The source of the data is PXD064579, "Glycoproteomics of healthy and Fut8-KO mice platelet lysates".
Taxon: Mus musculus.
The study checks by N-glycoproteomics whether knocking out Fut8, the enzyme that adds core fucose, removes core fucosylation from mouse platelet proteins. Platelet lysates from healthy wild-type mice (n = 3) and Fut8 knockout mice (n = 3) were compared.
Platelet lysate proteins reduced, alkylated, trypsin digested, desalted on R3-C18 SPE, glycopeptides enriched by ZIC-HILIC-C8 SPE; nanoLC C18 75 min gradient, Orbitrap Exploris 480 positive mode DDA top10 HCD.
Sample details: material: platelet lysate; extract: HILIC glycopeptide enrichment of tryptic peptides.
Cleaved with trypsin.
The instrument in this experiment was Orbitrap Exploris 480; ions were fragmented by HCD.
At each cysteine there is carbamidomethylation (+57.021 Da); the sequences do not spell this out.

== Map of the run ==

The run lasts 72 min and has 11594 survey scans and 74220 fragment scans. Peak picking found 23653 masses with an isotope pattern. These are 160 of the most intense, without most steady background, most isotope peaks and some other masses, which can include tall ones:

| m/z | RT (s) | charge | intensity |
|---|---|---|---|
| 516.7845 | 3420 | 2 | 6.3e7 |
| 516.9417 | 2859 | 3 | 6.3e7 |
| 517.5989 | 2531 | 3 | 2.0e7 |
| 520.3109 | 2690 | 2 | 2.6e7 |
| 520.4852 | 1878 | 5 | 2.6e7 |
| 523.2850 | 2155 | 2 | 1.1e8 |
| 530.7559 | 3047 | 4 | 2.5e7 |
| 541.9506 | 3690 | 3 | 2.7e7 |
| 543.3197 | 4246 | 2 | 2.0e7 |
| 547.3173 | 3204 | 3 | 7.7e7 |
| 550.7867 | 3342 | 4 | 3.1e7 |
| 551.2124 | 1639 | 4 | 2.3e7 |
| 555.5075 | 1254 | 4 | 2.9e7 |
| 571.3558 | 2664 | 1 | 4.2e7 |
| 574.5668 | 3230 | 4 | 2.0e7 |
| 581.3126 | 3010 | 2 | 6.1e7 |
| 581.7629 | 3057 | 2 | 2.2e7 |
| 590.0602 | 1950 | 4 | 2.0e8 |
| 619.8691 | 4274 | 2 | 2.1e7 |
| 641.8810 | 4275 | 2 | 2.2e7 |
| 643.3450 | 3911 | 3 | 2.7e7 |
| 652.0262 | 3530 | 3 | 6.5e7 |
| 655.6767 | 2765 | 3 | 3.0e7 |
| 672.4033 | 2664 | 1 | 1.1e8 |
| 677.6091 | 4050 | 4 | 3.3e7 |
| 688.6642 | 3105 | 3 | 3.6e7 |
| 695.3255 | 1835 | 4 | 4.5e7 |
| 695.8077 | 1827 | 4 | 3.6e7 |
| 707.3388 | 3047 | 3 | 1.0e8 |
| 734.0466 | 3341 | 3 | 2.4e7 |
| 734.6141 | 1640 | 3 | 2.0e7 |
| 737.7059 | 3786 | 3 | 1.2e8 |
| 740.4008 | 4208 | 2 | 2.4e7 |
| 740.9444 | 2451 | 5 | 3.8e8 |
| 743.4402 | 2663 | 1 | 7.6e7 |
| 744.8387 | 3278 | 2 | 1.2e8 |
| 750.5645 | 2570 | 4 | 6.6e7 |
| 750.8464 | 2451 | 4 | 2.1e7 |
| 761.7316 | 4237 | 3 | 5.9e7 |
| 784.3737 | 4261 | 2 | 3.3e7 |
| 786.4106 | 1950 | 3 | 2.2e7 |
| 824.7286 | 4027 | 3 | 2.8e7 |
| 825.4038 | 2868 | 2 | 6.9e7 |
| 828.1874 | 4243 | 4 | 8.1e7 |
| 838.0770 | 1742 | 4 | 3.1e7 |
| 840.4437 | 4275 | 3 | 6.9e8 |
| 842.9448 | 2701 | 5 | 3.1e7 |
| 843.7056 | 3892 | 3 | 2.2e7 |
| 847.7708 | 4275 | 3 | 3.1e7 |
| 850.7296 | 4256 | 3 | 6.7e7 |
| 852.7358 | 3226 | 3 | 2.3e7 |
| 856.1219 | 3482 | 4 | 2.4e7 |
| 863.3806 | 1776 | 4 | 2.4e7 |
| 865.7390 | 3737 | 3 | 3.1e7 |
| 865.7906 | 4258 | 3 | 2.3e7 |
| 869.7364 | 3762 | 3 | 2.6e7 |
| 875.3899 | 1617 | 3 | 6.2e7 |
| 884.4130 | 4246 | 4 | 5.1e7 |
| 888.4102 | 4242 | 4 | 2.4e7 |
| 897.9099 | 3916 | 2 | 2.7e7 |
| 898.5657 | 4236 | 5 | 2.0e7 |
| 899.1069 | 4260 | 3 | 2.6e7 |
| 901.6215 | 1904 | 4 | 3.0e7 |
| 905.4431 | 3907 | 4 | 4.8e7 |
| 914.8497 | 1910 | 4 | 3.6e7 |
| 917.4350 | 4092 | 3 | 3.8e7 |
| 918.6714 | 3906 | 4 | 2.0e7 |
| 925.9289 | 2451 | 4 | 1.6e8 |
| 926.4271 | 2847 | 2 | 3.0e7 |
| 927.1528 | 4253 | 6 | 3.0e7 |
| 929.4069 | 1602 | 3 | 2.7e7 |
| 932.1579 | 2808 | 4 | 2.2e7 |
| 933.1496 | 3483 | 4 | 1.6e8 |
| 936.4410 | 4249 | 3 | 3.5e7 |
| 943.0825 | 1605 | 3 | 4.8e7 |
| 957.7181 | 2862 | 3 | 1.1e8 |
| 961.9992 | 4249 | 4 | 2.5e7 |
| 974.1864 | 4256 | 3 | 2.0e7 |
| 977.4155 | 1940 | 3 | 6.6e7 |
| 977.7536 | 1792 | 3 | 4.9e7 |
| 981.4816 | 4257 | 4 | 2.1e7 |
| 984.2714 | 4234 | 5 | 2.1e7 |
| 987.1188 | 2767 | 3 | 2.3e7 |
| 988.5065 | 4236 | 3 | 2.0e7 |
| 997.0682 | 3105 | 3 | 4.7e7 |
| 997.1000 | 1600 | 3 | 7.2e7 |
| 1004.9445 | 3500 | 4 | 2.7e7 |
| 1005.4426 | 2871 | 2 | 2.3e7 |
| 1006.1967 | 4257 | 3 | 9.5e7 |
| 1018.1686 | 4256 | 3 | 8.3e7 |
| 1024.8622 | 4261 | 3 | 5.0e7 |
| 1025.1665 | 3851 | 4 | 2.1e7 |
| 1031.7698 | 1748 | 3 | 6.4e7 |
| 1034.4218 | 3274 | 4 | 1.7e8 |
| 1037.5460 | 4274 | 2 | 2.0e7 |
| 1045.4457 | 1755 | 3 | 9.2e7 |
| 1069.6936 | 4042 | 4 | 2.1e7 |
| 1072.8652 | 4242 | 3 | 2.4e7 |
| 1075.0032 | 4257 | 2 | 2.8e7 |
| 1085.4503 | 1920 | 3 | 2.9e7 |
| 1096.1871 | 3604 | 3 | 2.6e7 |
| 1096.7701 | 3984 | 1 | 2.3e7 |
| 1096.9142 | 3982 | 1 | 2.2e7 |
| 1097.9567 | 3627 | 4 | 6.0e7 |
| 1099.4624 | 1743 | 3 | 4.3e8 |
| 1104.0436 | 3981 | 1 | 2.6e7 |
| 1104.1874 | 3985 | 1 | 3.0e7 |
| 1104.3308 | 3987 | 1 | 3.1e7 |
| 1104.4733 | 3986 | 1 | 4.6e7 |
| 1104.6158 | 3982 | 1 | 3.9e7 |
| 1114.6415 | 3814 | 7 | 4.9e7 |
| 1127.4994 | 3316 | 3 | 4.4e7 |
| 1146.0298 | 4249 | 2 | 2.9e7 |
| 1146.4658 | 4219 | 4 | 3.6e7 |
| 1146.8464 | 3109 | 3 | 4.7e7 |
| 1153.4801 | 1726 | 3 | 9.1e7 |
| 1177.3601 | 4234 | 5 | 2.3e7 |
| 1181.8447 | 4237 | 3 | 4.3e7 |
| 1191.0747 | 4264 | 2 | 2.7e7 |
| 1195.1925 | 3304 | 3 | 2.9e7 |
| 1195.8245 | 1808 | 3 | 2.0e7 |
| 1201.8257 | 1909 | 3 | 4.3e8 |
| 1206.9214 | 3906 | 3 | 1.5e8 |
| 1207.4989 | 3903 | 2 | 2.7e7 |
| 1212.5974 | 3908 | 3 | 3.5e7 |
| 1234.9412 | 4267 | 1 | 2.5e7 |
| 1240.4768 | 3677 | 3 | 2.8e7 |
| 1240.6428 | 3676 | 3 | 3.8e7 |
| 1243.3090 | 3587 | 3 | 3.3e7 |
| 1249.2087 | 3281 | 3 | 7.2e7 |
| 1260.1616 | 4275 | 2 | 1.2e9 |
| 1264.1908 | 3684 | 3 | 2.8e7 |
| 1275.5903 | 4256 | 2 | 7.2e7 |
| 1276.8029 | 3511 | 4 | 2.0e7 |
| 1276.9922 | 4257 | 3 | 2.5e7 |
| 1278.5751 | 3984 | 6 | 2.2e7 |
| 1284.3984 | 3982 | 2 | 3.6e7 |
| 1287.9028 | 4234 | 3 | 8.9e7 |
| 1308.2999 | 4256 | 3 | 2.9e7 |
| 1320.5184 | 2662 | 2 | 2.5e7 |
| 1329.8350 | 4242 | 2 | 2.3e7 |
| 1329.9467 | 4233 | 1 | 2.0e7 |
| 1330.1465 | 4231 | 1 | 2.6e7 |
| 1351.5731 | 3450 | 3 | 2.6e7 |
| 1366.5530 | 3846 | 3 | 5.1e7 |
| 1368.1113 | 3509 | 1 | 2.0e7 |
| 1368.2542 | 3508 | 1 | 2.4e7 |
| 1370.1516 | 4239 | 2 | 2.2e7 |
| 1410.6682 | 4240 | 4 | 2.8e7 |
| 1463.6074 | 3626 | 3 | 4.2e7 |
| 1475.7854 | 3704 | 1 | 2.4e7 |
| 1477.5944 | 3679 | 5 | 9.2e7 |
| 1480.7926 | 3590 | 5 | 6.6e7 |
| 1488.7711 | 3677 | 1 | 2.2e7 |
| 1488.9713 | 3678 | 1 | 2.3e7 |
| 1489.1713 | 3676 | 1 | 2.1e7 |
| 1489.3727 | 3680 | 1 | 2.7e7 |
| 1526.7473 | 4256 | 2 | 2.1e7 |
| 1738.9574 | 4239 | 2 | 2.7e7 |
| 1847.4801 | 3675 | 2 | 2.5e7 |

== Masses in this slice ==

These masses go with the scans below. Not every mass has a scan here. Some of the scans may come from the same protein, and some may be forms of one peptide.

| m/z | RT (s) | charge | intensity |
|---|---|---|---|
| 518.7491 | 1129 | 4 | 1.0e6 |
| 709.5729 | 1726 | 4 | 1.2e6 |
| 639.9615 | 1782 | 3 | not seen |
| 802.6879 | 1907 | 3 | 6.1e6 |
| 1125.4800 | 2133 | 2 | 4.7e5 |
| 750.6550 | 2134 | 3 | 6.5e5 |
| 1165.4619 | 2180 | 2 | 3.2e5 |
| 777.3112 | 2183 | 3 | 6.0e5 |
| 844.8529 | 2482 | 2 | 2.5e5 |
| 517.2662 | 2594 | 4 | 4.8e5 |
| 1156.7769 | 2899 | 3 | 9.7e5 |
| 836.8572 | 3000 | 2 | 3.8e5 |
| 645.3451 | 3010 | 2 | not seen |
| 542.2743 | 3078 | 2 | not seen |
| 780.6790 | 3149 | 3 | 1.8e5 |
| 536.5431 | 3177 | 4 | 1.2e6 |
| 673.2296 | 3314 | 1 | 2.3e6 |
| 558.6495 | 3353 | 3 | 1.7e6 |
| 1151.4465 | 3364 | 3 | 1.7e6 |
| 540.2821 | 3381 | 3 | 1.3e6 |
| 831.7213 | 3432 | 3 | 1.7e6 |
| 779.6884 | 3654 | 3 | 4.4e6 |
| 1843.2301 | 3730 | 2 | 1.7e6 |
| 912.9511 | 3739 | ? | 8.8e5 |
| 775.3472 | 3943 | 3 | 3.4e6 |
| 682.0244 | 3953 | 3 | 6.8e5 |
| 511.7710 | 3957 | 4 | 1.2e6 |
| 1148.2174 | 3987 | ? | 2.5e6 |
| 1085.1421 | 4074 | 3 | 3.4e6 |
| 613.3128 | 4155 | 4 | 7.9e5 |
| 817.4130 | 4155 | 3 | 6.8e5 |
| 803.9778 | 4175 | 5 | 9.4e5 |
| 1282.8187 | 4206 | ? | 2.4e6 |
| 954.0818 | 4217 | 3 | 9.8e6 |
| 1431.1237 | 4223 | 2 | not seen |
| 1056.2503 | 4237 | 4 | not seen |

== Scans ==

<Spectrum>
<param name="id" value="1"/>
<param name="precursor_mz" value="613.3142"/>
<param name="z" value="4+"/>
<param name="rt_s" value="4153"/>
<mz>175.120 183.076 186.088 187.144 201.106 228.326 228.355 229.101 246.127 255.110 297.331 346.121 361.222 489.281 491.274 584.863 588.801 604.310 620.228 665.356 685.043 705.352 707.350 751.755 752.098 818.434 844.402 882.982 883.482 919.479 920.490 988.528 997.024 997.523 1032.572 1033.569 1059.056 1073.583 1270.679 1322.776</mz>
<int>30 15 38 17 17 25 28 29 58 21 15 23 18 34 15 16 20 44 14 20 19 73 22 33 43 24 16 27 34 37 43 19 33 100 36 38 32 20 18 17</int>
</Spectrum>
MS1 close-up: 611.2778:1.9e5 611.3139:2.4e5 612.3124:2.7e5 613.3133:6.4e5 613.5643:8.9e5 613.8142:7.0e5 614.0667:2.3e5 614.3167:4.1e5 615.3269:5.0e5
Hits: {"NACLPMFGYKHVLTLTDQVSR": "near certain"}
Source protein: Integrin beta-3 (Itgb3, O54890)
Ion assignments: 175.12 y1; 361.22 y3; 489.28 y4; 604.31 y5; 705.35 y6; 818.43 y7; 919.48 y8; 1032.57 y9; 186.09 b2; 346.12 b3; 920.49 y8 13C; 1033.57 y9 13C

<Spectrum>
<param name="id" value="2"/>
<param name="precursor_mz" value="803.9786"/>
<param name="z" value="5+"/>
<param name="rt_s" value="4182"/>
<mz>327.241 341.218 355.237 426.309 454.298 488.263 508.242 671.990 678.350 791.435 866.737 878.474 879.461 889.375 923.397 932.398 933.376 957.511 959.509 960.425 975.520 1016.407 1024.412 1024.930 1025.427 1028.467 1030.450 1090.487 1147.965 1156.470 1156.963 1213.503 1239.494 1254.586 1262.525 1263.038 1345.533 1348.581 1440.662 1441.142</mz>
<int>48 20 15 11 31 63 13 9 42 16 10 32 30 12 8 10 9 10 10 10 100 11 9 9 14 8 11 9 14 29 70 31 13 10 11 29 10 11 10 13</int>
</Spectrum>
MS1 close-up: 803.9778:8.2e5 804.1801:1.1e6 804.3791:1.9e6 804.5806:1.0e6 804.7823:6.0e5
Hits: {"LAGIVLPNDGHCHIGTDNHYSASTTMDYPSLGLMTEK": "toss-up"}
Source protein: Integrin beta-3 (Itgb3, O54890), if the peptide is right
Ion assignments: 508.24 y4; 678.35 y6; 791.44 y7; 878.47 y8; 975.52 y9; 488.26 y9++; 355.24 b4; 454.30 b5; 957.51 y9-H2O; 327.24 a4; 426.31 a5; 341.22 int. AGIV

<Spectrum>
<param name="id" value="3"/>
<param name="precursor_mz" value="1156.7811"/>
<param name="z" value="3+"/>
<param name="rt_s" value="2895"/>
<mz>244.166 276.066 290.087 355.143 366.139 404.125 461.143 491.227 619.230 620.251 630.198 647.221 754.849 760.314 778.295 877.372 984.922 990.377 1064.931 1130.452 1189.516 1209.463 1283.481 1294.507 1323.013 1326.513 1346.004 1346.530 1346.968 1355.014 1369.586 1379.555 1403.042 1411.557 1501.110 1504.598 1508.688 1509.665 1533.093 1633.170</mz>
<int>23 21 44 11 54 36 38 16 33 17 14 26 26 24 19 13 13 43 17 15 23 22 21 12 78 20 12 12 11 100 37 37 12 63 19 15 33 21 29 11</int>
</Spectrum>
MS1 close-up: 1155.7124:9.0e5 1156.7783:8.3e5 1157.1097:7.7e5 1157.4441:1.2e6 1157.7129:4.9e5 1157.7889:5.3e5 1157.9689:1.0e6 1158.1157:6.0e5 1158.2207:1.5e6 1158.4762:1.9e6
Hits: {"CDQGWLGSM[+15.9949]CECSEEDYRPSQQEECSPK": "near certain"}
Source protein: Integrin beta-3 (Itgb3, O54890)
Ion assignments: 244.17 y2; 491.23 y4; 877.37 y7; 1189.52 y10; 1508.69 y12; 754.85 y12++; 984.92 y16++; 1064.93 y17++; 1209.46 y19++; 1326.51 y21++; 1355.01 y22++; 1411.56 y23++; 1504.60 y24++; 1533.09 y25++; 276.07 b2; 404.13 b3; 461.14 b4; 647.22 b5; 760.31 b6; 1294.51 y21-CH4SO++; 1323.01 y22-CH4SO++; 1346.00 y22-H2O++; 1379.56 y23-CH4SO++; 1403.04 y23-NH3++; 1501.11 y25-CH4SO++; 630.20 b5-NH3; 619.23 a5

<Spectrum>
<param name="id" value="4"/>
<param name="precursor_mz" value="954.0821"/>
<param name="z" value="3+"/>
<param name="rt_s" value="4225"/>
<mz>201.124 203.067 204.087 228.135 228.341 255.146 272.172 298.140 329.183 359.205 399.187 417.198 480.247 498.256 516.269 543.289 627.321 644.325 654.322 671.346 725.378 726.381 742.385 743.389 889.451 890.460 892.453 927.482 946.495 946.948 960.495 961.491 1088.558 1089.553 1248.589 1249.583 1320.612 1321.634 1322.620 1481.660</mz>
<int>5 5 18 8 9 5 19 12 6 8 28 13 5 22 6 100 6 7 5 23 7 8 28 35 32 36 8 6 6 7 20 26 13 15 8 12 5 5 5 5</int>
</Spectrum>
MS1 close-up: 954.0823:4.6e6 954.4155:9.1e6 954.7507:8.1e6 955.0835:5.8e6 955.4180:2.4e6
Hits: {"DSLTVQVTFDCDCACQAFAQPSSPR": "near certain"}
Source protein: Integrin beta-3 (Itgb3, O54890)
Ion assignments: 272.17 y2; 359.21 y3; 543.29 y5; 671.35 y6; 742.39 y7; 889.45 y8; 960.50 y9; 1088.56 y10; 1248.59 y11; 203.07 b2; 417.20 b4; 516.27 b5; 644.33 b6; 743.39 b7; 255.15 y2-NH3; 654.32 y6-NH3; 298.14 b3-H2O; 399.19 b4-H2O; 498.26 b5-H2O; 725.38 b7-H2O; 201.12 int. SL; 228.14 int. VQ; 329.18 int. TVQ; 890.46 y8 13C; 1089.55 y10 13C

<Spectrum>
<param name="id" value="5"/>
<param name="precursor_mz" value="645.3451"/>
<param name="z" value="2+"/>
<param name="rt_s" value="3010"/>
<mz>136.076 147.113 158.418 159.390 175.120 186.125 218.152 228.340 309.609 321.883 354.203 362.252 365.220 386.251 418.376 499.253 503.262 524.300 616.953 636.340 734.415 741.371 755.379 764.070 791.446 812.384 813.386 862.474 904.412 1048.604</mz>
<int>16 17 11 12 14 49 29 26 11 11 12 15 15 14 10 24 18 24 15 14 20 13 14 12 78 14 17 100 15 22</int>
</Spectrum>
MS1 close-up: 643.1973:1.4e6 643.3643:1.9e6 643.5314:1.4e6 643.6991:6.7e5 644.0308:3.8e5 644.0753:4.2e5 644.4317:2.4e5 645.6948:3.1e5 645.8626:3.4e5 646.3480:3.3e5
Hits: {"[+42.0106]-AEGKAGGAAGLFAK": "near certain"}
Source protein: Bridging integrator 2 (Bin2, D3Z6Q9)
Ion assignments: 147.11 y1; 218.15 y2; 365.22 y3; 734.42 y8; 791.45 y9; 862.47 y10; 524.30 y12++; 499.25 b5; 755.38 b9; 812.38 b10; 636.34 precursor-H2O++; 186.13 int. GK

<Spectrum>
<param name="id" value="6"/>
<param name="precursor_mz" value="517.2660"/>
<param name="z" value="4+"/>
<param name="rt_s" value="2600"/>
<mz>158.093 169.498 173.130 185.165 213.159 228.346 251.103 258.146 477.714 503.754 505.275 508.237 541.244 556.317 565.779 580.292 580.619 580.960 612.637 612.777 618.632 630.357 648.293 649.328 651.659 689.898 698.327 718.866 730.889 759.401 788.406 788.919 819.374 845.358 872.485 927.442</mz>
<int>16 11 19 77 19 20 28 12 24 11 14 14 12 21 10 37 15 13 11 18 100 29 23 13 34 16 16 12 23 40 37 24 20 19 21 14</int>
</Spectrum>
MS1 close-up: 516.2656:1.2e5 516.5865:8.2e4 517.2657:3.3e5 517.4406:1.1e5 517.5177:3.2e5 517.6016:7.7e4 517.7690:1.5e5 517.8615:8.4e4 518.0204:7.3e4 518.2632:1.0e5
Hits: {"LVDYDSARHHLEAVQNAK": "near certain"}
Source protein: Bridging integrator 2 (Bin2, D3Z6Q9)
Ion assignments: 630.36 y6; 759.40 y7; 872.49 y8; 505.28 y9++; 730.89 y13++; 788.41 y14++; 580.29 y15+++; 927.44 y16++; 618.63 y16+++; 651.66 y17+++; 213.16 b2; 185.17 a2

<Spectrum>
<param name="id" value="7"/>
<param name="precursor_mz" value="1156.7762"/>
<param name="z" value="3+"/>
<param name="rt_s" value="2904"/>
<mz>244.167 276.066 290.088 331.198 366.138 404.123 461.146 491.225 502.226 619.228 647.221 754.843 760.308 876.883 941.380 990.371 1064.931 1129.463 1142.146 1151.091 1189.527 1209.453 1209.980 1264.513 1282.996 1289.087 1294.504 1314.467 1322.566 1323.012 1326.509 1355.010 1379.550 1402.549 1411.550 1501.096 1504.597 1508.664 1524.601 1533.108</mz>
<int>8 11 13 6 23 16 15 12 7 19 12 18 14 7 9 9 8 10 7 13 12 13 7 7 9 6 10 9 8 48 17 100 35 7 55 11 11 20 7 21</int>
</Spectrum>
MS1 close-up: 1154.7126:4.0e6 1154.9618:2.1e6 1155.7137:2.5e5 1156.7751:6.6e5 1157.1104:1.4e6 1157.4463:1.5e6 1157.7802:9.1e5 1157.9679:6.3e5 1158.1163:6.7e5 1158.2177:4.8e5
Same precursor as scan 3 and at about the same time. The peaks in common include that scan's y12++, y17++, y19++, y21++, y22++, y23++, y24++ and y25++.
Hits: {"CDQGWLGSM[+15.9949]CECSEEDYRPSQQEECSPK": "near certain"}
Source protein: Integrin beta-3 (Itgb3, O54890)
Ion assignments: 244.17 y2; 331.20 y3; 491.23 y4; 1189.53 y10; 1508.66 y12; 754.84 y12++; 876.88 y14++; 1064.93 y17++; 1129.46 y18++; 1209.45 y19++; 1283.00 y20++; 1326.51 y21++; 1355.01 y22++; 1411.55 y23++; 1504.60 y24++; 1533.11 y25++; 276.07 b2; 404.12 b3; 461.15 b4; 647.22 b5; 760.31 b6; 1294.50 y21-CH4SO++; 1323.01 y22-CH4SO++; 1379.55 y23-CH4SO++; 1402.55 y23-H2O++; 1524.60 y25-NH3++; 619.23 a5; 1151.09 precursor-NH3+++

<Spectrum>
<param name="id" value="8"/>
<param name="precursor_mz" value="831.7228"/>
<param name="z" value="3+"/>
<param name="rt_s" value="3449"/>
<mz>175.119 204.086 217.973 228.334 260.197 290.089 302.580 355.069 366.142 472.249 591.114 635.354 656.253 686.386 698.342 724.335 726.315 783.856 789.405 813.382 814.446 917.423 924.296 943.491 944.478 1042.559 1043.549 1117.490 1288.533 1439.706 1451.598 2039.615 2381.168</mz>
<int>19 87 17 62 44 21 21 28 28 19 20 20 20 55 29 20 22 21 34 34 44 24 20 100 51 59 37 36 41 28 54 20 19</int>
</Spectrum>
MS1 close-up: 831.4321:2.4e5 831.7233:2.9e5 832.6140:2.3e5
Hits: {"RVSETLQEVYSSDWDGHEDLK": "very likely"}
Source protein: Bridging integrator 2 (Bin2, D3Z6Q9)
Ion assignments: 260.20 y2; 698.34 y6; 813.38 y7; 1288.53 y11; 1451.60 y12; 726.32 y12++; 472.25 b4; 686.39 b6; 814.45 b7; 943.49 b8; 1042.56 b9; 1117.49 b19++

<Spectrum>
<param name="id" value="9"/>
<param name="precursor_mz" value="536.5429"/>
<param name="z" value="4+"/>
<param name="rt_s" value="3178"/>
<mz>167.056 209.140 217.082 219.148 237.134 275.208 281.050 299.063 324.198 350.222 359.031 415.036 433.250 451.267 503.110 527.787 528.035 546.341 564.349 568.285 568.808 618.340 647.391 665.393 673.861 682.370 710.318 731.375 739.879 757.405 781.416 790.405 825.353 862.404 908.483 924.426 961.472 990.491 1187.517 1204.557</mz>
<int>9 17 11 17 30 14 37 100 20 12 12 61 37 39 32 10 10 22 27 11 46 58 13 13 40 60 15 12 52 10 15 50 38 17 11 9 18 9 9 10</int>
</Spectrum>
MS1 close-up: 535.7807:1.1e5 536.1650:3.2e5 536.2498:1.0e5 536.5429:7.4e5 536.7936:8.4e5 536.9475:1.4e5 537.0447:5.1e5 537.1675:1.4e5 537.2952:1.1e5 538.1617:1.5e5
Hits: {"HVLTLTDQVSRFNEEVKK": "likely", "HVLTLTDQVTRFNDEVKK": "long shot"}
The fragments do not clearly separate these candidates.
Ion assignments for the leading candidate: 275.21 y2; 568.81 y9++; 618.34 y10++; 682.37 y11++; 739.88 y12++; 790.41 y13++; 237.13 b2; 350.22 b3; 451.27 b4; 564.35 b5; 665.39 b6; 908.48 b8; 673.86 y11-NH3++; 731.38 y12-NH3++; 433.25 b4-H2O; 546.34 b5-H2O; 647.39 b6-H2O; 324.20 b6-H2O++; 209.14 a2; 217.08 int. TD

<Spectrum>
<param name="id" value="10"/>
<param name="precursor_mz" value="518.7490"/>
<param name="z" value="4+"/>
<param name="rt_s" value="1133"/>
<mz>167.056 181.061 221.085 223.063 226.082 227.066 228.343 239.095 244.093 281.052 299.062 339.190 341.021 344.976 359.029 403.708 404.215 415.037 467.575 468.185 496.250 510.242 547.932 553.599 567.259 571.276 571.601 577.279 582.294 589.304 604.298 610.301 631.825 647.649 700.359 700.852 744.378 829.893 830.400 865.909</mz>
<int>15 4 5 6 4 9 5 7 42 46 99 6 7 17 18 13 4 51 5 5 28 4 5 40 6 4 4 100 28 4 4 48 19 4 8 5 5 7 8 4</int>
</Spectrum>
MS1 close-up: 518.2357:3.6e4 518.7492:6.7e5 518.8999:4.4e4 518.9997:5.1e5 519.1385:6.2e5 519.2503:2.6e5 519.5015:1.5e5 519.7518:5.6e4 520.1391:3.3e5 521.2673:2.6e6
Hits: {"DQVAGDSHVKGGDEATSSRR": "very likely"}
Source protein: Rho GTPase-activating protein 18 (Arhgap18, Q8K0Q5)
Ion assignments: 339.19 y6++; 403.71 y7++; 582.29 y11++; 631.83 y12++; 700.36 y13++; 496.25 y14+++; 829.89 y16++; 553.60 y16+++; 577.28 y17+++; 610.30 y18+++; 244.09 b2; 589.30 y5-NH3; 226.08 b2-H2O; 227.07 b2-NH3; 830.40 y16++ 13C

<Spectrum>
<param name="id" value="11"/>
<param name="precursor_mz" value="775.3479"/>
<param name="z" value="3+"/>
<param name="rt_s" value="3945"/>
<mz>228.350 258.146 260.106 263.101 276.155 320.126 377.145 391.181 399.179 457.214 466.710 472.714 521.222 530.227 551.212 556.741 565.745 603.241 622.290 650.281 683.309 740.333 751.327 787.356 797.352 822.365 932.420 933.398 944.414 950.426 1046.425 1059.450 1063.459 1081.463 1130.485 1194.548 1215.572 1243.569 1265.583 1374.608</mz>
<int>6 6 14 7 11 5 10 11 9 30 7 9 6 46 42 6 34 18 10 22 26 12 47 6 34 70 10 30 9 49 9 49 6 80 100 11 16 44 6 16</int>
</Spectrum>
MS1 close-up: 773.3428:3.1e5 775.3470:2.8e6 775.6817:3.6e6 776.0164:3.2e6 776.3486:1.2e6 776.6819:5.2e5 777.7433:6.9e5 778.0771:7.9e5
Hits: {"NRDAPEGGFDAIMQATVCDEK": "near certain"}
Source protein: Integrin beta-3 (Itgb3, O54890)
Ion assignments: 276.16 y2; 391.18 y3; 551.21 y4; 650.28 y5; 751.33 y6; 822.37 y7; 950.43 y8; 1081.46 y9; 1194.55 y10; 1265.58 y11; 457.21 b4; 683.31 b6; 740.33 b7; 797.35 b8; 399.18 b8++; 944.41 b9; 472.71 b9++; 1059.45 b10; 530.23 b10++; 1130.49 b11; 565.75 b11++; 1243.57 b12; 622.29 b12++; 1374.61 b13; 787.36 b15++; 258.15 y2-H2O; 932.42 y8-H2O; 933.40 y8-NH3; 466.71 y8-H2O++; 1063.46 y9-H2O; 521.22 b10-H2O++; 556.74 b11-H2O++; 1215.57 a12; 260.11 int. MQ; 263.10 int. FD; 320.13 int. GFD; 377.15 int. GGFD; 603.24 int. PEGGFD

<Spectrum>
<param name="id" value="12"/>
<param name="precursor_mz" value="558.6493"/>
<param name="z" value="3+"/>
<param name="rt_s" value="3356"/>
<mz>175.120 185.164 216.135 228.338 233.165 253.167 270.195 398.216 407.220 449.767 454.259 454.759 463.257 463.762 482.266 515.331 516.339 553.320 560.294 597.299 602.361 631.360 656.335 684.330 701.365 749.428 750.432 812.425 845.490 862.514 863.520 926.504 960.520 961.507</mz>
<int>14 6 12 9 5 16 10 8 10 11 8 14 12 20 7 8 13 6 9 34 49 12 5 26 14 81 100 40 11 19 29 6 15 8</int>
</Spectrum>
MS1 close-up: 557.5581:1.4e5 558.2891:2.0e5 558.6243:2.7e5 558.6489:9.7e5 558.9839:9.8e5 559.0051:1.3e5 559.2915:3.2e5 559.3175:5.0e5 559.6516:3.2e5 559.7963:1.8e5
Hits: {"LRPDDSKIFSLQVR": "near certain"}
Source protein: Integrin beta-3 (Itgb3, O54890)
Ion assignments: 175.12 y1; 515.33 y4; 602.36 y5; 749.43 y6; 862.51 y7; 270.20 b2; 597.30 b5; 684.33 b6; 812.43 b7; 463.26 b8++; 845.49 y7-NH3; 253.17 b2-NH3; 656.34 a6; 216.14 int. SK

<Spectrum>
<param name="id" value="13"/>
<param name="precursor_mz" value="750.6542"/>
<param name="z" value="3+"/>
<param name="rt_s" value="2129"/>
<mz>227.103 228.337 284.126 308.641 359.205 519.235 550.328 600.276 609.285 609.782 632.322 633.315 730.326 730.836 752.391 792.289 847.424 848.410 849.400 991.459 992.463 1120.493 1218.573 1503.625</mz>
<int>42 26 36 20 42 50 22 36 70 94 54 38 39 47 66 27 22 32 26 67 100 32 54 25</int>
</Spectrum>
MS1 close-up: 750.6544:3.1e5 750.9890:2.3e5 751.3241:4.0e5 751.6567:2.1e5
Hits: {"ASGSGSCNAPGSPEGSSQLCSPR": "very likely"}
Source protein: Bridging integrator 2 (Bin2, D3Z6Q9)
Ion assignments: 359.21 y3; 519.24 y4; 632.32 y5; 847.42 y7; 991.46 y9; 1120.49 y10; 609.29 y11++; 792.29 b9; 600.28 y11-H2O++; 284.13 int. PEG; 609.78 y11++ 13C

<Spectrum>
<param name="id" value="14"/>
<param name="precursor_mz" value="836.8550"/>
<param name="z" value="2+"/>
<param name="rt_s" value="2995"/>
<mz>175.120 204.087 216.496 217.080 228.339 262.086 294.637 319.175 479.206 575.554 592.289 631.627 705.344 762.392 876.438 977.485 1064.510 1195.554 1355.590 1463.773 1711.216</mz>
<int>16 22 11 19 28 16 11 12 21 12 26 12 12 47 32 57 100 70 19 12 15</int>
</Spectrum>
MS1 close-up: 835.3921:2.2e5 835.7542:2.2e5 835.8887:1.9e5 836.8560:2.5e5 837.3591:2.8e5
Hits: {"TDTCMSTNGLLCSGR": "near certain"}
Source protein: Integrin beta-3 (Itgb3, O54890)
Ion assignments: 175.12 y1; 319.18 y3; 479.21 y4; 592.29 y5; 762.39 y7; 876.44 y8; 977.49 y9; 1064.51 y10; 1195.55 y11; 1355.59 y12; 217.08 b2; 262.09 int. TC

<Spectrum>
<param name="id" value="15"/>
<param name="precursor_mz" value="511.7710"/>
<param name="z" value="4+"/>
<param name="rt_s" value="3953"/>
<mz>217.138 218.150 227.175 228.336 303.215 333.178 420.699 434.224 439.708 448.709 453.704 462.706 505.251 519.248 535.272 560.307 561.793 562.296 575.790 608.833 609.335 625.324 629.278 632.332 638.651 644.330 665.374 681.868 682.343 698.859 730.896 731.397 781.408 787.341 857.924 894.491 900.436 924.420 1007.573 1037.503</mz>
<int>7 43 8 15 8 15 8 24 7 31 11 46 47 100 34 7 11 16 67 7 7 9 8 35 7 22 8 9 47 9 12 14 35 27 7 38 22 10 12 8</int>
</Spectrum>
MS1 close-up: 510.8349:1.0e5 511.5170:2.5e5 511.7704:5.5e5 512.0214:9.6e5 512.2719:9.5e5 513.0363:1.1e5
Hits: {"IGWRNDASHLLVFTTDAK": "near certain"}
Source protein: Integrin beta-3 (Itgb3, O54890)
Ion assignments: 218.15 y2; 333.18 y3; 434.22 y4; 535.27 y5; 682.34 y6; 781.41 y7; 894.49 y8; 1007.57 y9; 625.32 y16+++; 644.33 y17+++; 900.44 b8; 519.25 b9++; 575.79 b10++; 632.33 b11++; 681.87 b12++; 227.18 int. LL

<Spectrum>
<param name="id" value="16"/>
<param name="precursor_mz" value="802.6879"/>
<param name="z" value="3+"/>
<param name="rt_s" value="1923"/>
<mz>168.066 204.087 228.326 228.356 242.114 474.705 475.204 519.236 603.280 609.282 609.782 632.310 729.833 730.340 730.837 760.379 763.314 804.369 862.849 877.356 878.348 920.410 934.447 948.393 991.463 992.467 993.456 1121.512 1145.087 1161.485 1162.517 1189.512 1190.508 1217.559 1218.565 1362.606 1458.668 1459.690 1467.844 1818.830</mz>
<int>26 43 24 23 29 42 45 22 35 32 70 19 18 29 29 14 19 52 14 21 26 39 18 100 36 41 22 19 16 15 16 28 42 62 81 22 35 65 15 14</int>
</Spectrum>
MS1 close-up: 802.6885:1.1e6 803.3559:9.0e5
Compared with scan 13, this peptide measures about 156.10 Da heavier. Shared peaks include scan 13's y4, y5, y9 and y11++. Shifted by that mass: scan 13's b9 to 948.39 (b10 here).
Hits: {"RASGSGSCNAPGSPEGSSQLCSPR": "very likely"}
Source protein: Bridging integrator 2 (Bin2, D3Z6Q9)
Ion assignments: 519.24 y4; 632.31 y5; 760.38 y6; 934.45 y8; 991.46 y9; 1217.56 y11; 609.28 y11++; 1458.67 y14; 729.83 y14++; 603.28 b7; 763.31 b8; 877.36 b9; 948.39 b10; 474.71 b10++; 1189.51 b13; 242.11 int. PGS; 475.20 b10++ 13C; 730.34 y14++ 13C; 730.84 y14++ 13C2; 992.47 y9 13C; 1218.57 y11 13C

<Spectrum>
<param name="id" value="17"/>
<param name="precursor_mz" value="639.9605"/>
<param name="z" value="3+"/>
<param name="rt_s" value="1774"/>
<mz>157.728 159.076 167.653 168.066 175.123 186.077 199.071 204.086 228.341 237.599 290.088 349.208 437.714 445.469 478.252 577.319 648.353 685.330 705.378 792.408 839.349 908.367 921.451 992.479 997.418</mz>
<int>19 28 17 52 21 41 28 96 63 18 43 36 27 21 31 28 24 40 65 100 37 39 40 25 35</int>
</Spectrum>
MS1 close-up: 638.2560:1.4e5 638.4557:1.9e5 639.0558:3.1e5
Hits: {"GIGHEESESAESGAVETTK": "near certain"}
Source protein: Interferon-gamma-inducible GTPase 10 (Gm12250, Q0GUM3)
Ion assignments: 349.21 y3; 478.25 y4; 577.32 y5; 648.35 y6; 705.38 y7; 792.41 y8; 921.45 y9; 992.48 y10; 839.35 b8; 997.42 b10; 908.37 b9-H2O; 159.08 int. SA

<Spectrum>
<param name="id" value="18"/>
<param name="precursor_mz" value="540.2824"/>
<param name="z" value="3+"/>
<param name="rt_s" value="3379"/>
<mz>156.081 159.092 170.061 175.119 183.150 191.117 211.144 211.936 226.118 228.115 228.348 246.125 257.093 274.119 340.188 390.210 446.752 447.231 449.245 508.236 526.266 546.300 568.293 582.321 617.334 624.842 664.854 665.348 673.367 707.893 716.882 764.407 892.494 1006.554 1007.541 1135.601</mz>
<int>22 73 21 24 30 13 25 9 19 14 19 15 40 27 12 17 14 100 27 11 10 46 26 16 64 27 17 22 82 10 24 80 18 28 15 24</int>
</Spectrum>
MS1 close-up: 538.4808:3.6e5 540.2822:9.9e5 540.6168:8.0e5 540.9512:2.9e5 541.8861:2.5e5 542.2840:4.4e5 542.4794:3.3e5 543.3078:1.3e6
Hits: {"WSPLENKFAVGSGAR": "near certain"}
Source protein: Actin-related protein 2/3 complex subunit 1A (Arpc1a, Q9R0Q6)
Ion assignments: 175.12 y1; 390.21 y4; 447.23 y5; 546.30 y6; 617.33 y7; 764.41 y8; 892.49 y9; 446.75 y9++; 1006.55 y10; 1135.60 y11; 568.29 y11++; 624.84 y12++; 673.37 y13++; 449.25 y13+++; 716.88 y14++; 274.12 b2; 664.85 y13-NH3++; 246.13 a2; 183.15 int. PL-CO; 211.14 int. PL; 340.19 int. PLE; 582.32 int. PLENK; 159.09 imm(W)

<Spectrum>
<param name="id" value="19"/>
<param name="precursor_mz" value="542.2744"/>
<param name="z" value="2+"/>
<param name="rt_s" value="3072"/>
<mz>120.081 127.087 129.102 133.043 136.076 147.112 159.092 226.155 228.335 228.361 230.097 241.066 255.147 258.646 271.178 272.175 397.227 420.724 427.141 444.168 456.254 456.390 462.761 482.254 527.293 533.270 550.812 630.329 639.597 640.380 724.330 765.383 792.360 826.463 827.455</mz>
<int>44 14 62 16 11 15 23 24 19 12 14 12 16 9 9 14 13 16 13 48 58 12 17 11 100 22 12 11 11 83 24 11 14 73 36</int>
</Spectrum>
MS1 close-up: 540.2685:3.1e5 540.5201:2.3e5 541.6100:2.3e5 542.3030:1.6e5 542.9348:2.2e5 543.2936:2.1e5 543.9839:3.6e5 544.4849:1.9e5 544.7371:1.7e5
Hits: {"CPWLAPSPR": "near certain"}
Source protein: Inactive hydroxysteroid dehydrogenase-like protein 1 (Hsdl1, Q8BTX9)
Ion assignments: 272.18 y2; 456.25 y4; 527.29 y5; 640.38 y6; 826.46 y7; 444.17 b3; 255.15 y2-NH3; 133.04 a1; 230.10 a2; 533.27 precursor-H2O++; 397.23 int. PWL; 159.09 imm(W)

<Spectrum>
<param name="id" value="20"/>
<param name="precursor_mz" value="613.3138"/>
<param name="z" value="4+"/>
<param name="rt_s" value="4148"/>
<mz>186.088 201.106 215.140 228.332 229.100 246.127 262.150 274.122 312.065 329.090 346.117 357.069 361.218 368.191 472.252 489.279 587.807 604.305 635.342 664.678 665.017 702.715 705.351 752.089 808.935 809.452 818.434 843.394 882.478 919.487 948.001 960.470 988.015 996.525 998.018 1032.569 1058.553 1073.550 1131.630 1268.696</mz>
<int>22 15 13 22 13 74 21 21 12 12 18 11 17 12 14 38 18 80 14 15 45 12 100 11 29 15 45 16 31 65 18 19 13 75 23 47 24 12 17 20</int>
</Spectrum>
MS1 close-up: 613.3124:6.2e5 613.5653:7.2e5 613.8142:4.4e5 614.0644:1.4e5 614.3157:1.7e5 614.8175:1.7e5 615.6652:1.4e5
Same precursor as scan 1 and at about the same time. Recurring here: that scan's b3, y3, y4, y5, y6, y7, y8 and y9.
Hits: {"NACLPMFGYKHVLTLTDQVSR": "near certain"}
Source protein: Integrin beta-3 (Itgb3, O54890)
Ion assignments: 262.15 y2; 361.22 y3; 489.28 y4; 604.31 y5; 705.35 y6; 818.43 y7; 919.49 y8; 1032.57 y9; 1131.63 y10; 1268.70 y11; 808.94 y14++; 882.48 y15++; 948.00 y16++; 996.53 y17++; 664.68 y17+++; 186.09 b2; 346.12 b3; 472.25 y4-NH3; 988.02 y17-NH3++; 329.09 b3-NH3; 201.11 int. PM-CO; 215.14 int. LT; 229.10 int. PM; 246.13 int. CL-CO; 274.12 int. CL

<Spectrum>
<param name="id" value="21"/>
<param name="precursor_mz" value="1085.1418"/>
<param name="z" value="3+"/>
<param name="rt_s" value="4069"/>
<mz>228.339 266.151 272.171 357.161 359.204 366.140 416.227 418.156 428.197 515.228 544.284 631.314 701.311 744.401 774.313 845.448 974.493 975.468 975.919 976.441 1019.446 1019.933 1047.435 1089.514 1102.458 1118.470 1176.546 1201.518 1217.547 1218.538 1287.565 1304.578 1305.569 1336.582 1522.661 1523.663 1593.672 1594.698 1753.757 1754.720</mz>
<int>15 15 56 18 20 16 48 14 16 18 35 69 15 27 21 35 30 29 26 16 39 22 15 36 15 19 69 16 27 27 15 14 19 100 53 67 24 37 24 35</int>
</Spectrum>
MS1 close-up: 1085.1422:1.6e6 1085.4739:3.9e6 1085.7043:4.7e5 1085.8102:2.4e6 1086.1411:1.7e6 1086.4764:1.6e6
Hits: {"GVNSCQQCLAVSPVCAWCSDETLSQGSPR": "near certain"}
Source protein: Integrin beta-3 (Itgb3, O54890)
Ion assignments: 272.17 y2; 359.20 y3; 416.23 y4; 544.28 y5; 631.31 y6; 744.40 y7; 845.45 y8; 974.49 y9; 1089.51 y10; 1176.55 y11; 1336.58 y12; 1522.66 y13; 1593.67 y14; 1753.76 y15; 774.31 b7; 1047.44 b9; 1118.47 b10; 1217.55 b11; 1304.58 b12; 1287.57 b12-NH3; 1019.45 a9; 357.16 int. PVC; 418.16 int. CAW; 428.20 int. PVCA; 1523.66 y13 13C

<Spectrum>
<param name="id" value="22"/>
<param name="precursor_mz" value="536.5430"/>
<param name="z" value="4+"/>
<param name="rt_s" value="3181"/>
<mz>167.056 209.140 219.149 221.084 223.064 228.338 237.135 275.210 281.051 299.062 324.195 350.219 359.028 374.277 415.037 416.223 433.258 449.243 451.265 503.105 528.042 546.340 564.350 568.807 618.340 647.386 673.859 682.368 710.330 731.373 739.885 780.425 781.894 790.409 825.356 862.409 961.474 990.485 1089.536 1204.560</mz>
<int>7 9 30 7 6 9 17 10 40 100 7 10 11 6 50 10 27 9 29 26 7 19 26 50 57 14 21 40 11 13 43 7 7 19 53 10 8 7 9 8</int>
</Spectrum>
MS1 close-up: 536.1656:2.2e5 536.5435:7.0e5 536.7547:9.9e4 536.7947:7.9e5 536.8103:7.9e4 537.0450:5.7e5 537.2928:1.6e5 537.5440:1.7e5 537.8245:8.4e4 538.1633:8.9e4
Hits: {"HVLTLTDQVSRFNEEVKK": "likely", "HVLTLTDQVTRFNDEVKK": "long shot"}
The fragments do not clearly separate these candidates.
Ion assignments for the leading candidate: 275.21 y2; 374.28 y3; 568.81 y9++; 618.34 y10++; 682.37 y11++; 739.89 y12++; 790.41 y13++; 449.24 y15++++; 237.14 b2; 350.22 b3; 451.27 b4; 564.35 b5; 780.43 b7; 673.86 y11-NH3++; 731.37 y12-NH3++; 781.89 y13-NH3++; 433.26 b4-H2O; 546.34 b5-H2O; 647.39 b6-H2O; 324.20 b6-H2O++; 209.14 a2

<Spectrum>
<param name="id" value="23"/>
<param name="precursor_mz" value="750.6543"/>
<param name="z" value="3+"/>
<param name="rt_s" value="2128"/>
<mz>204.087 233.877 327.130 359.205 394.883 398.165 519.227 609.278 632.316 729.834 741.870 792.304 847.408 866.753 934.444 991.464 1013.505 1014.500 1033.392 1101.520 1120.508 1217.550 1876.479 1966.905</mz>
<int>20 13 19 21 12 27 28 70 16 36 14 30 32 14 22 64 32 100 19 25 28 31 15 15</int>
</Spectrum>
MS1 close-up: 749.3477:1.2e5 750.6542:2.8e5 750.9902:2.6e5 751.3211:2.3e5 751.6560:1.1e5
The same precursor as scan 13 and at about the same time. Recurring here: that scan's b9, y3, y4, y5, y7, y9, y10 and y11++.
Hits: {"ASGSGSCNAPGSPEGSSQLCSPR": "very likely"}
Source protein: Bridging integrator 2 (Bin2, D3Z6Q9)
Ion assignments: 359.21 y3; 519.23 y4; 632.32 y5; 847.41 y7; 934.44 y8; 991.46 y9; 1120.51 y10; 1217.55 y11; 609.28 y11++; 729.83 y14++; 792.30 b9; 1033.39 b12

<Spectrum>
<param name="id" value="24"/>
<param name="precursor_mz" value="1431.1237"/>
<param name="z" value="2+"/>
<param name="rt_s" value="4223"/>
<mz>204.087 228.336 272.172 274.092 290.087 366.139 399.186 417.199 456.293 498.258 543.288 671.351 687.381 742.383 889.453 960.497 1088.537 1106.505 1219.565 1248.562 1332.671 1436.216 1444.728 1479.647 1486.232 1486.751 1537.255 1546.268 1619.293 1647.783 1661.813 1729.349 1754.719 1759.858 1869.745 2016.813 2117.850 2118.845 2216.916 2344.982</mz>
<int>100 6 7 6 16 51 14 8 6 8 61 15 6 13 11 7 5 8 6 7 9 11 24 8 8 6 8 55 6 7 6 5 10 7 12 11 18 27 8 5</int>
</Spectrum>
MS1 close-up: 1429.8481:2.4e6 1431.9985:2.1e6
Hits: {"DSLTVQVTFDCDCACQAFAQPSSPR picked at isotope +1": "near certain"}
Source protein: Integrin beta-3 (Itgb3, O54890)
Ion assignments: 272.17 y2; 543.29 y5; 671.35 y6; 742.38 y7; 889.45 y8; 960.50 y9; 1088.54 y10; 1248.56 y11; 1479.65 y13; 1754.72 y15; 1869.75 y16; 2016.81 y17; 2117.85 y18; 2216.92 y19; 2344.98 y20; 417.20 b4; 2118.85 b18; 399.19 b4-H2O; 498.26 b5-H2O

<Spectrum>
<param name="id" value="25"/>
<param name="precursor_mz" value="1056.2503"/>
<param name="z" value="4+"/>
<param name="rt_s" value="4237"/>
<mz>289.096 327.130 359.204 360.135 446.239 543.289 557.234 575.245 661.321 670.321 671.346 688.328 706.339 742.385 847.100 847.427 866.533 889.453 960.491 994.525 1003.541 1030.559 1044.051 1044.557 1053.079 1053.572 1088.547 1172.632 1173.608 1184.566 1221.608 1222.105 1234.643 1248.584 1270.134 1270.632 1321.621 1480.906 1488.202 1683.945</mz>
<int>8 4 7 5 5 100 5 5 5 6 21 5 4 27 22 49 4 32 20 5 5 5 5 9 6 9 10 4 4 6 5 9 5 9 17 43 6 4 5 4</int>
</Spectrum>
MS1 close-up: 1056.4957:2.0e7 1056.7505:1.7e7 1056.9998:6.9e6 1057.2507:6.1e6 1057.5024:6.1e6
Against scan 4, this peptide measures about 1361.75 Da heavier. The peaks in common include scan 4's y3, y5, y6, y7, y8, y9, y10 and y11.
Hits: {"EQSFTIKPVGFKDSLTVQVTFDCDCACQAFAQPSSPR": "very likely"}
Source protein: Integrin beta-3 (Itgb3, O54890)
Ion assignments: 359.20 y3; 446.24 y4; 543.29 y5; 671.35 y6; 742.39 y7; 889.45 y8; 960.49 y9; 1088.55 y10; 1248.58 y11; 706.34 b6; 1030.56 b9; 1234.64 b11; 1003.54 b18++; 1053.08 b19++; 1184.57 b31+++; 327.13 b3-H2O; 575.25 b5-H2O; 688.33 b6-H2O; 994.53 b18-H2O++; 1044.05 b19-H2O++; 1044.56 b19-NH3++; 289.10 int. CQ; 360.14 int. ACQ; 1053.57 b19++ 13C

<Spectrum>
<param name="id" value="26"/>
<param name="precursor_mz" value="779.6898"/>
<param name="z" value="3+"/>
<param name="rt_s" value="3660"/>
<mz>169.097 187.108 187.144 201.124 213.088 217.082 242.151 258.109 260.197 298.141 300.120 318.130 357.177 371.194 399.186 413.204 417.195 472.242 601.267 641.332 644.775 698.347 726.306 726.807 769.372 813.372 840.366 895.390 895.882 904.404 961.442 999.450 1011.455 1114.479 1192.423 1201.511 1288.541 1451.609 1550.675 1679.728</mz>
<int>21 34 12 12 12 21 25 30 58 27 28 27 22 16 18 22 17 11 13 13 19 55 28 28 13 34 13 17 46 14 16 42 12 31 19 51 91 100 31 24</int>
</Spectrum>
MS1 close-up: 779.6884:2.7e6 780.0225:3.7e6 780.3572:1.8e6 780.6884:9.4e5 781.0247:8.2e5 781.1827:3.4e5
Compared with scan 8, this peptide measures about 156.10 Da lighter. The peaks in common include that scan's y2, y6, y7, y11, y12 and y12++.
Hits: {"VSETLQEVYSSDWDGHEDLK": "near certain"}
Source protein: Bridging integrator 2 (Bin2, D3Z6Q9)
Ion assignments: 260.20 y2; 641.33 y5; 698.35 y6; 813.37 y7; 999.45 y8; 1114.48 y9; 1201.51 y10; 601.27 y10++; 1288.54 y11; 644.78 y11++; 1451.61 y12; 726.31 y12++; 1550.68 y13; 1679.73 y14; 840.37 y14++; 904.40 y15++; 1011.46 y17++; 187.11 b2; 417.20 b4; 895.39 y15-H2O++; 895.88 y15-NH3++; 169.10 b2-H2O; 298.14 b3-H2O; 399.19 b4-H2O; 769.37 b7-H2O; 217.08 int. SE; 242.15 int. LQ; 258.11 int. QE; 300.12 int. SET-H2O; 318.13 int. SET; 357.18 int. QEV; 371.19 int. LQE; 472.24 int. ETLQ; 726.81 y12++ 13C

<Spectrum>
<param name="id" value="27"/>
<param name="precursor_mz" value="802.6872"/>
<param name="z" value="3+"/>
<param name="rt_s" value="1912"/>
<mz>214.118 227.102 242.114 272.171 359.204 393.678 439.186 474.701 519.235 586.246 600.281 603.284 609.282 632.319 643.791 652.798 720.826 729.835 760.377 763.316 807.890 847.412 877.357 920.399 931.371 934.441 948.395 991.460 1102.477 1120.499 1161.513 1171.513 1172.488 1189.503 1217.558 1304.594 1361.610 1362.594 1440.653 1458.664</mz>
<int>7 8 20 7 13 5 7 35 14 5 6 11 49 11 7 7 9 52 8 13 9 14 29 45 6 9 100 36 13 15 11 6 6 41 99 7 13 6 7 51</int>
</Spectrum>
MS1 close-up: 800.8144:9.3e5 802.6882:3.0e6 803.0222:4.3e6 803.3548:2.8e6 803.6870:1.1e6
The same precursor as scan 16 and at about the same time. Recurring here: that scan's y5, y6, y8, y9, y11, y11++, y14 and y14++.
Hits: {"RASGSGSCNAPGSPEGSSQLCSPR": "near certain"}
Source protein: Bridging integrator 2 (Bin2, D3Z6Q9)
Ion assignments: 272.17 y2; 359.20 y3; 519.24 y4; 632.32 y5; 760.38 y6; 847.41 y7; 934.44 y8; 991.46 y9; 1120.50 y10; 1217.56 y11; 609.28 y11++; 1304.59 y12; 652.80 y12++; 1361.61 y13; 1458.66 y14; 729.84 y14++; 603.28 b7; 763.32 b8; 877.36 b9; 439.19 b9++; 948.40 b10; 474.70 b10++; 1102.48 b12; 1189.50 b13; 600.28 y11-H2O++; 1440.65 y14-H2O; 720.83 y14-H2O++; 931.37 b10-NH3; 586.25 b13-H2O++; 920.40 a10; 1161.51 a13; 227.10 int. PE; 242.11 int. PGS

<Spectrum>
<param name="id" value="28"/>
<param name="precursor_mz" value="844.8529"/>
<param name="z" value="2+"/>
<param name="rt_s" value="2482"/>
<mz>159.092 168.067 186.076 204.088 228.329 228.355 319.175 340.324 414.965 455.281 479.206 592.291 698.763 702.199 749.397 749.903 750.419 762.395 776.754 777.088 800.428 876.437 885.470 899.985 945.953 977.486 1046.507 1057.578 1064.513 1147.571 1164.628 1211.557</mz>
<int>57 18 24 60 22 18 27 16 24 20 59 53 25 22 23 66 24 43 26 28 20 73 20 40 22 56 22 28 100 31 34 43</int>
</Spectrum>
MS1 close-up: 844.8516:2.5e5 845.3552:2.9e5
Against scan 14, the neutral mass is about 16.00 Da heavier. Recurring here: that scan's y3, y4, y5, y7, y8, y9 and y10. Moved by the same mass: that scan's y11 to 1211.56.
Hits: {"TDTCM[+15.9949]STNGLLCSGR": "near certain"}
Source protein: Integrin beta-3 (Itgb3, O54890)
Ion assignments: 319.18 y3; 479.21 y4; 592.29 y5; 762.40 y7; 876.44 y8; 977.49 y9; 1064.51 y10; 1211.56 y11; 1046.51 y10-H2O

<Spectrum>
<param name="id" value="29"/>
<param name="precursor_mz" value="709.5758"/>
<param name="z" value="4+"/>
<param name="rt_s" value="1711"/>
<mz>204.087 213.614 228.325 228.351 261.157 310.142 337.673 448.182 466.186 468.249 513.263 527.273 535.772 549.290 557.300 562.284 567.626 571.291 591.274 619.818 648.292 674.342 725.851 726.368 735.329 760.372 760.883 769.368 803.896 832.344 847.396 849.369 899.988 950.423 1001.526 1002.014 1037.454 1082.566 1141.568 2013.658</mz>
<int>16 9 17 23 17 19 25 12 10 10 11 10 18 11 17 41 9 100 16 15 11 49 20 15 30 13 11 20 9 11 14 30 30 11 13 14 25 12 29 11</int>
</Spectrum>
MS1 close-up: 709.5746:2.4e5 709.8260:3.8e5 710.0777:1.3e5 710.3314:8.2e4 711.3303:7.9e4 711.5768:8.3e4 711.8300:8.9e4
Hits: {"HARPPDPPTTAPPDSSSSSTNSGSQDNK": "very likely"}
Source protein: Cdc42-interacting protein 4 (Trip10, Q8CJ53)
Ion assignments: 261.16 y2; 591.27 y5; 648.29 y6; 735.33 y7; 849.37 y8; 950.42 y9; 1037.45 y10; 674.34 b6; 337.67 b6++; 535.77 b10++; 1141.57 b11; 571.29 b11++; 619.82 b12++; 725.85 b14++; 769.37 b15++; 832.34 y8-NH3; 562.28 b11-H2O++; 760.37 b15-H2O++; 803.90 b16-H2O++; 847.40 b17-H2O++; 310.14 int. PPD; 468.25 int. PPTTA

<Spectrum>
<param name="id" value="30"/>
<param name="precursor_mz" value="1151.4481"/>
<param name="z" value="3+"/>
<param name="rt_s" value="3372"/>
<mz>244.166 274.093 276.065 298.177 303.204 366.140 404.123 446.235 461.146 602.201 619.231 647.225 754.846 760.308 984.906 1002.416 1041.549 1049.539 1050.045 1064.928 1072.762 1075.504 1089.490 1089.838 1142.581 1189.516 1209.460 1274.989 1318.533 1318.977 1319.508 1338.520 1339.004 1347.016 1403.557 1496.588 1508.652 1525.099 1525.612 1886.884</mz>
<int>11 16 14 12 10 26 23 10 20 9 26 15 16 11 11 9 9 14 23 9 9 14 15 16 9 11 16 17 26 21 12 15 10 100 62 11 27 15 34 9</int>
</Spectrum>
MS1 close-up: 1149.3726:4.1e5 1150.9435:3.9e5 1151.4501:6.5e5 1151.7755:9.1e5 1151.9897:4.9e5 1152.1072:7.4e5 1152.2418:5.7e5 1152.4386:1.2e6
Against scan 7, the neutral mass is about 15.98 Da lighter. Shared peaks include scan 7's b4, b5, b6, y2, y10, y12++, y17++ and y19++. Shifted by that mass, divided by the ion's charge: scan 7's y20++ to 1274.99, y22++ to 1347.02, y23++ to 1403.56, y24++ to 1496.59, y25++ to 1525.10.
Hits: {"CDQGWLGSMCECSEEDYRPSQQEECSPK": "very likely"}
Source protein: Integrin beta-3 (Itgb3, O54890)
Ion assignments: 244.17 y2; 1189.52 y10; 754.85 y12++; 984.91 y16++; 1064.93 y17++; 1209.46 y19++; 1274.99 y20++; 1347.02 y22++; 1403.56 y23++; 1496.59 y24++; 1525.10 y25++; 276.07 b2; 404.12 b3; 461.15 b4; 647.23 b5; 760.31 b6; 1338.52 y22-NH3++; 619.23 a5; 1525.61 y25++ 13C

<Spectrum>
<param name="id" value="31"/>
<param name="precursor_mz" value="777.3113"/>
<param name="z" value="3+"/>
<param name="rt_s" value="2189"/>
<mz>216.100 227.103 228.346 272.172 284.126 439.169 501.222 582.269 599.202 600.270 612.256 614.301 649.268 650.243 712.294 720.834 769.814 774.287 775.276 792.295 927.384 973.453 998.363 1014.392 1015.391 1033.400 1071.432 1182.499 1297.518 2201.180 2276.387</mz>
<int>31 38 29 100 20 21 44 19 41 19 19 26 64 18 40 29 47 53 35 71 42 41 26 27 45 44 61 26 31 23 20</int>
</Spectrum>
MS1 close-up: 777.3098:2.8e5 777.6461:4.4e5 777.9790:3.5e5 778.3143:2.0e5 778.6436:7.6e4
Against scan 23, this peptide measures about 79.97 Da heavier. Recurring here: that scan's b9 and b12. Shifted by that mass: scan 23's y3 to 439.17, y4 to 599.20, y5 to 712.29, y7 to 927.38, y8 to 1014.39.
Hits: {"ASGSGSCNAPGSPEGSSQLCS[+79.9663]PR": "very likely"}
Source protein: Bridging integrator 2 (Bin2, D3Z6Q9)
Ion assignments: 272.17 y2; 439.17 y3; 599.20 y4; 712.29 y5; 927.38 y7; 1014.39 y8; 1071.43 y9; 1297.52 y11; 649.27 y11++; 769.81 y14++; 216.10 b3; 792.30 b9; 1033.40 b12; 501.22 y4-H3PO4; 614.30 y5-H3PO4; 973.45 y9-H3PO4; 600.27 y11-H3PO4++; 720.83 y14-H3PO4++; 774.29 b9-H2O; 775.28 b9-NH3; 1015.39 b12-H2O; 227.10 int. PE; 284.13 int. PEG

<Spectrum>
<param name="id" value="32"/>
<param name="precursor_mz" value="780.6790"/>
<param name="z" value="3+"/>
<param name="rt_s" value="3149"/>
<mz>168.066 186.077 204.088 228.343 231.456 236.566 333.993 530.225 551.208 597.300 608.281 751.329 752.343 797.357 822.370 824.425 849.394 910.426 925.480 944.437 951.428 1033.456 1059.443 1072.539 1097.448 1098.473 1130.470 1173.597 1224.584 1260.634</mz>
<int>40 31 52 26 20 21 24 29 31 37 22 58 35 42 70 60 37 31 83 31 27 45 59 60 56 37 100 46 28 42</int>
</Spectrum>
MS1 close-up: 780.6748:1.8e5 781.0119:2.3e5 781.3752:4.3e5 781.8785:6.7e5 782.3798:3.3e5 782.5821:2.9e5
Against scan 11, the neutral mass is about 15.99 Da heavier. The peaks in common include that scan's b8, b10, b10++, b11, y4, y6 and y7. Shifted by that mass: that scan's y9 to 1097.45.
Hits: {"NRDAPEGGFDAIM[+15.9949]QATVCDEK": "very likely"}
Source protein: Integrin beta-3 (Itgb3, O54890)
Ion assignments: 551.21 y4; 751.33 y6; 822.37 y7; 1097.45 y9; 797.36 b8; 944.44 b9; 1059.44 b10; 530.23 b10++; 1130.47 b11; 1033.46 y9-CH4SO

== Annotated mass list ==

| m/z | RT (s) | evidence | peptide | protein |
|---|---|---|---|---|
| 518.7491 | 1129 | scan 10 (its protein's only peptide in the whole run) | DQVAGDSHVKGGDEATSSRR | Arhgap18 (rests on one peptide) |
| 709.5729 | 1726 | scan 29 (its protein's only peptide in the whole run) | HARPPDPPTTAPPDSSSSSTNSGSQDNK | Trip10 (rests on one peptide) |
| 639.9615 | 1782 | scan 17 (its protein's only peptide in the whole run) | GIGHEESESAESGAVETTK | Gm12250 (rests on one peptide) |
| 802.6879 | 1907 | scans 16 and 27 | RASGSGSCNAPGSPEGSSQLCSPR | Bin2 |
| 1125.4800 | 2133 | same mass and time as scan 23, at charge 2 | ASGSGSCNAPGSPEGSSQLCSPR | Bin2 |
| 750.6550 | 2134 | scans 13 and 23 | ASGSGSCNAPGSPEGSSQLCSPR | Bin2 |
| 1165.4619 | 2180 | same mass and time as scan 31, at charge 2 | ASGSGSCNAPGSPEGSSQLCS[+79.9663]PR | Bin2 |
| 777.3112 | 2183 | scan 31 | ASGSGSCNAPGSPEGSSQLCS[+79.9663]PR | Bin2 |
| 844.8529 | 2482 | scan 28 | TDTCM[+15.9949]STNGLLCSGR | Itgb3 |
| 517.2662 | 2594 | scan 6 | LVDYDSARHHLEAVQNAK | Bin2 |
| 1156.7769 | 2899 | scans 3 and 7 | CDQGWLGSM[+15.9949]CECSEEDYRPSQQEECSPK | Itgb3 |
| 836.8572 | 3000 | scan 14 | TDTCMSTNGLLCSGR | Itgb3 |
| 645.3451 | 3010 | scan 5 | [+42.0106]-AEGKAGGAAGLFAK | Bin2 |
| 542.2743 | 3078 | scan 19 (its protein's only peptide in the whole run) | CPWLAPSPR | Hsdl1 (rests on one peptide) |
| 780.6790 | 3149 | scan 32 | NRDAPEGGFDAIM[+15.9949]QATVCDEK | Itgb3 |
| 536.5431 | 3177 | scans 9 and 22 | HVLTLTDQVSRFNEEVKK (uncertain) | - |
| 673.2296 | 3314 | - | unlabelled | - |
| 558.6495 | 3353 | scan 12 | LRPDDSKIFSLQVR | Itgb3 |
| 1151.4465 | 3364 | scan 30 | CDQGWLGSMCECSEEDYRPSQQEECSPK | Itgb3 |
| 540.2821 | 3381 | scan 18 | WSPLENKFAVGSGAR | Arpc1a |
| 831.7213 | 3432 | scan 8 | RVSETLQEVYSSDWDGHEDLK | Bin2 |
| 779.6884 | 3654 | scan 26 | VSETLQEVYSSDWDGHEDLK | Bin2 |
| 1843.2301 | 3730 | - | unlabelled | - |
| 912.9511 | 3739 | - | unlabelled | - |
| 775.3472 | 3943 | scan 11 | NRDAPEGGFDAIMQATVCDEK | Itgb3 |
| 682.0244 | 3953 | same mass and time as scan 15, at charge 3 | IGWRNDASHLLVFTTDAK | Itgb3 |
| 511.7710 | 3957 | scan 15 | IGWRNDASHLLVFTTDAK | Itgb3 |
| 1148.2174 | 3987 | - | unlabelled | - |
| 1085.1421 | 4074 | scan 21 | GVNSCQQCLAVSPVCAWCSDETLSQGSPR | Itgb3 |
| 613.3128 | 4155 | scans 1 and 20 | NACLPMFGYKHVLTLTDQVSR | Itgb3 |
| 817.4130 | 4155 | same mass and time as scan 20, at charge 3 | NACLPMFGYKHVLTLTDQVSR | Itgb3 |
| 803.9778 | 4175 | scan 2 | LAGIVLPNDGHCHIGTDNHYSASTTMDYPSLGLMTEK (uncertain) | Itgb3, if the peptide is right |
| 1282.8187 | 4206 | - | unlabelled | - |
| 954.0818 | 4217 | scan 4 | DSLTVQVTFDCDCACQAFAQPSSPR | Itgb3 |
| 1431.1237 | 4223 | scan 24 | DSLTVQVTFDCDCACQAFAQPSSPR picked at isotope +1 | Itgb3 |
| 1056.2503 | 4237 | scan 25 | EQSFTIKPVGFKDSLTVQVTFDCDCACQAFAQPSSPR | Itgb3 |

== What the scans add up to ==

- Scans 1, 3, 4, 7, 11, 12, 14, 15, 20, 21, 24, 25, 28, 30 and 32: 9 peptides of Integrin beta-3 (Itgb3, O54890). These scans cover residues 34-62, 117-130, 207-227, 240-278, 436-472, 487-514 and 589-603 of its 787 residues. Scan 2 may belong here too.
- Scans 5, 6, 8, 13, 16, 23, 26, 27 and 31: 6 peptides of Bridging integrator 2 (Bin2, D3Z6Q9). These scans cover residues 2-15, 80-100, 146-163 and 418-441 of its 489 residues.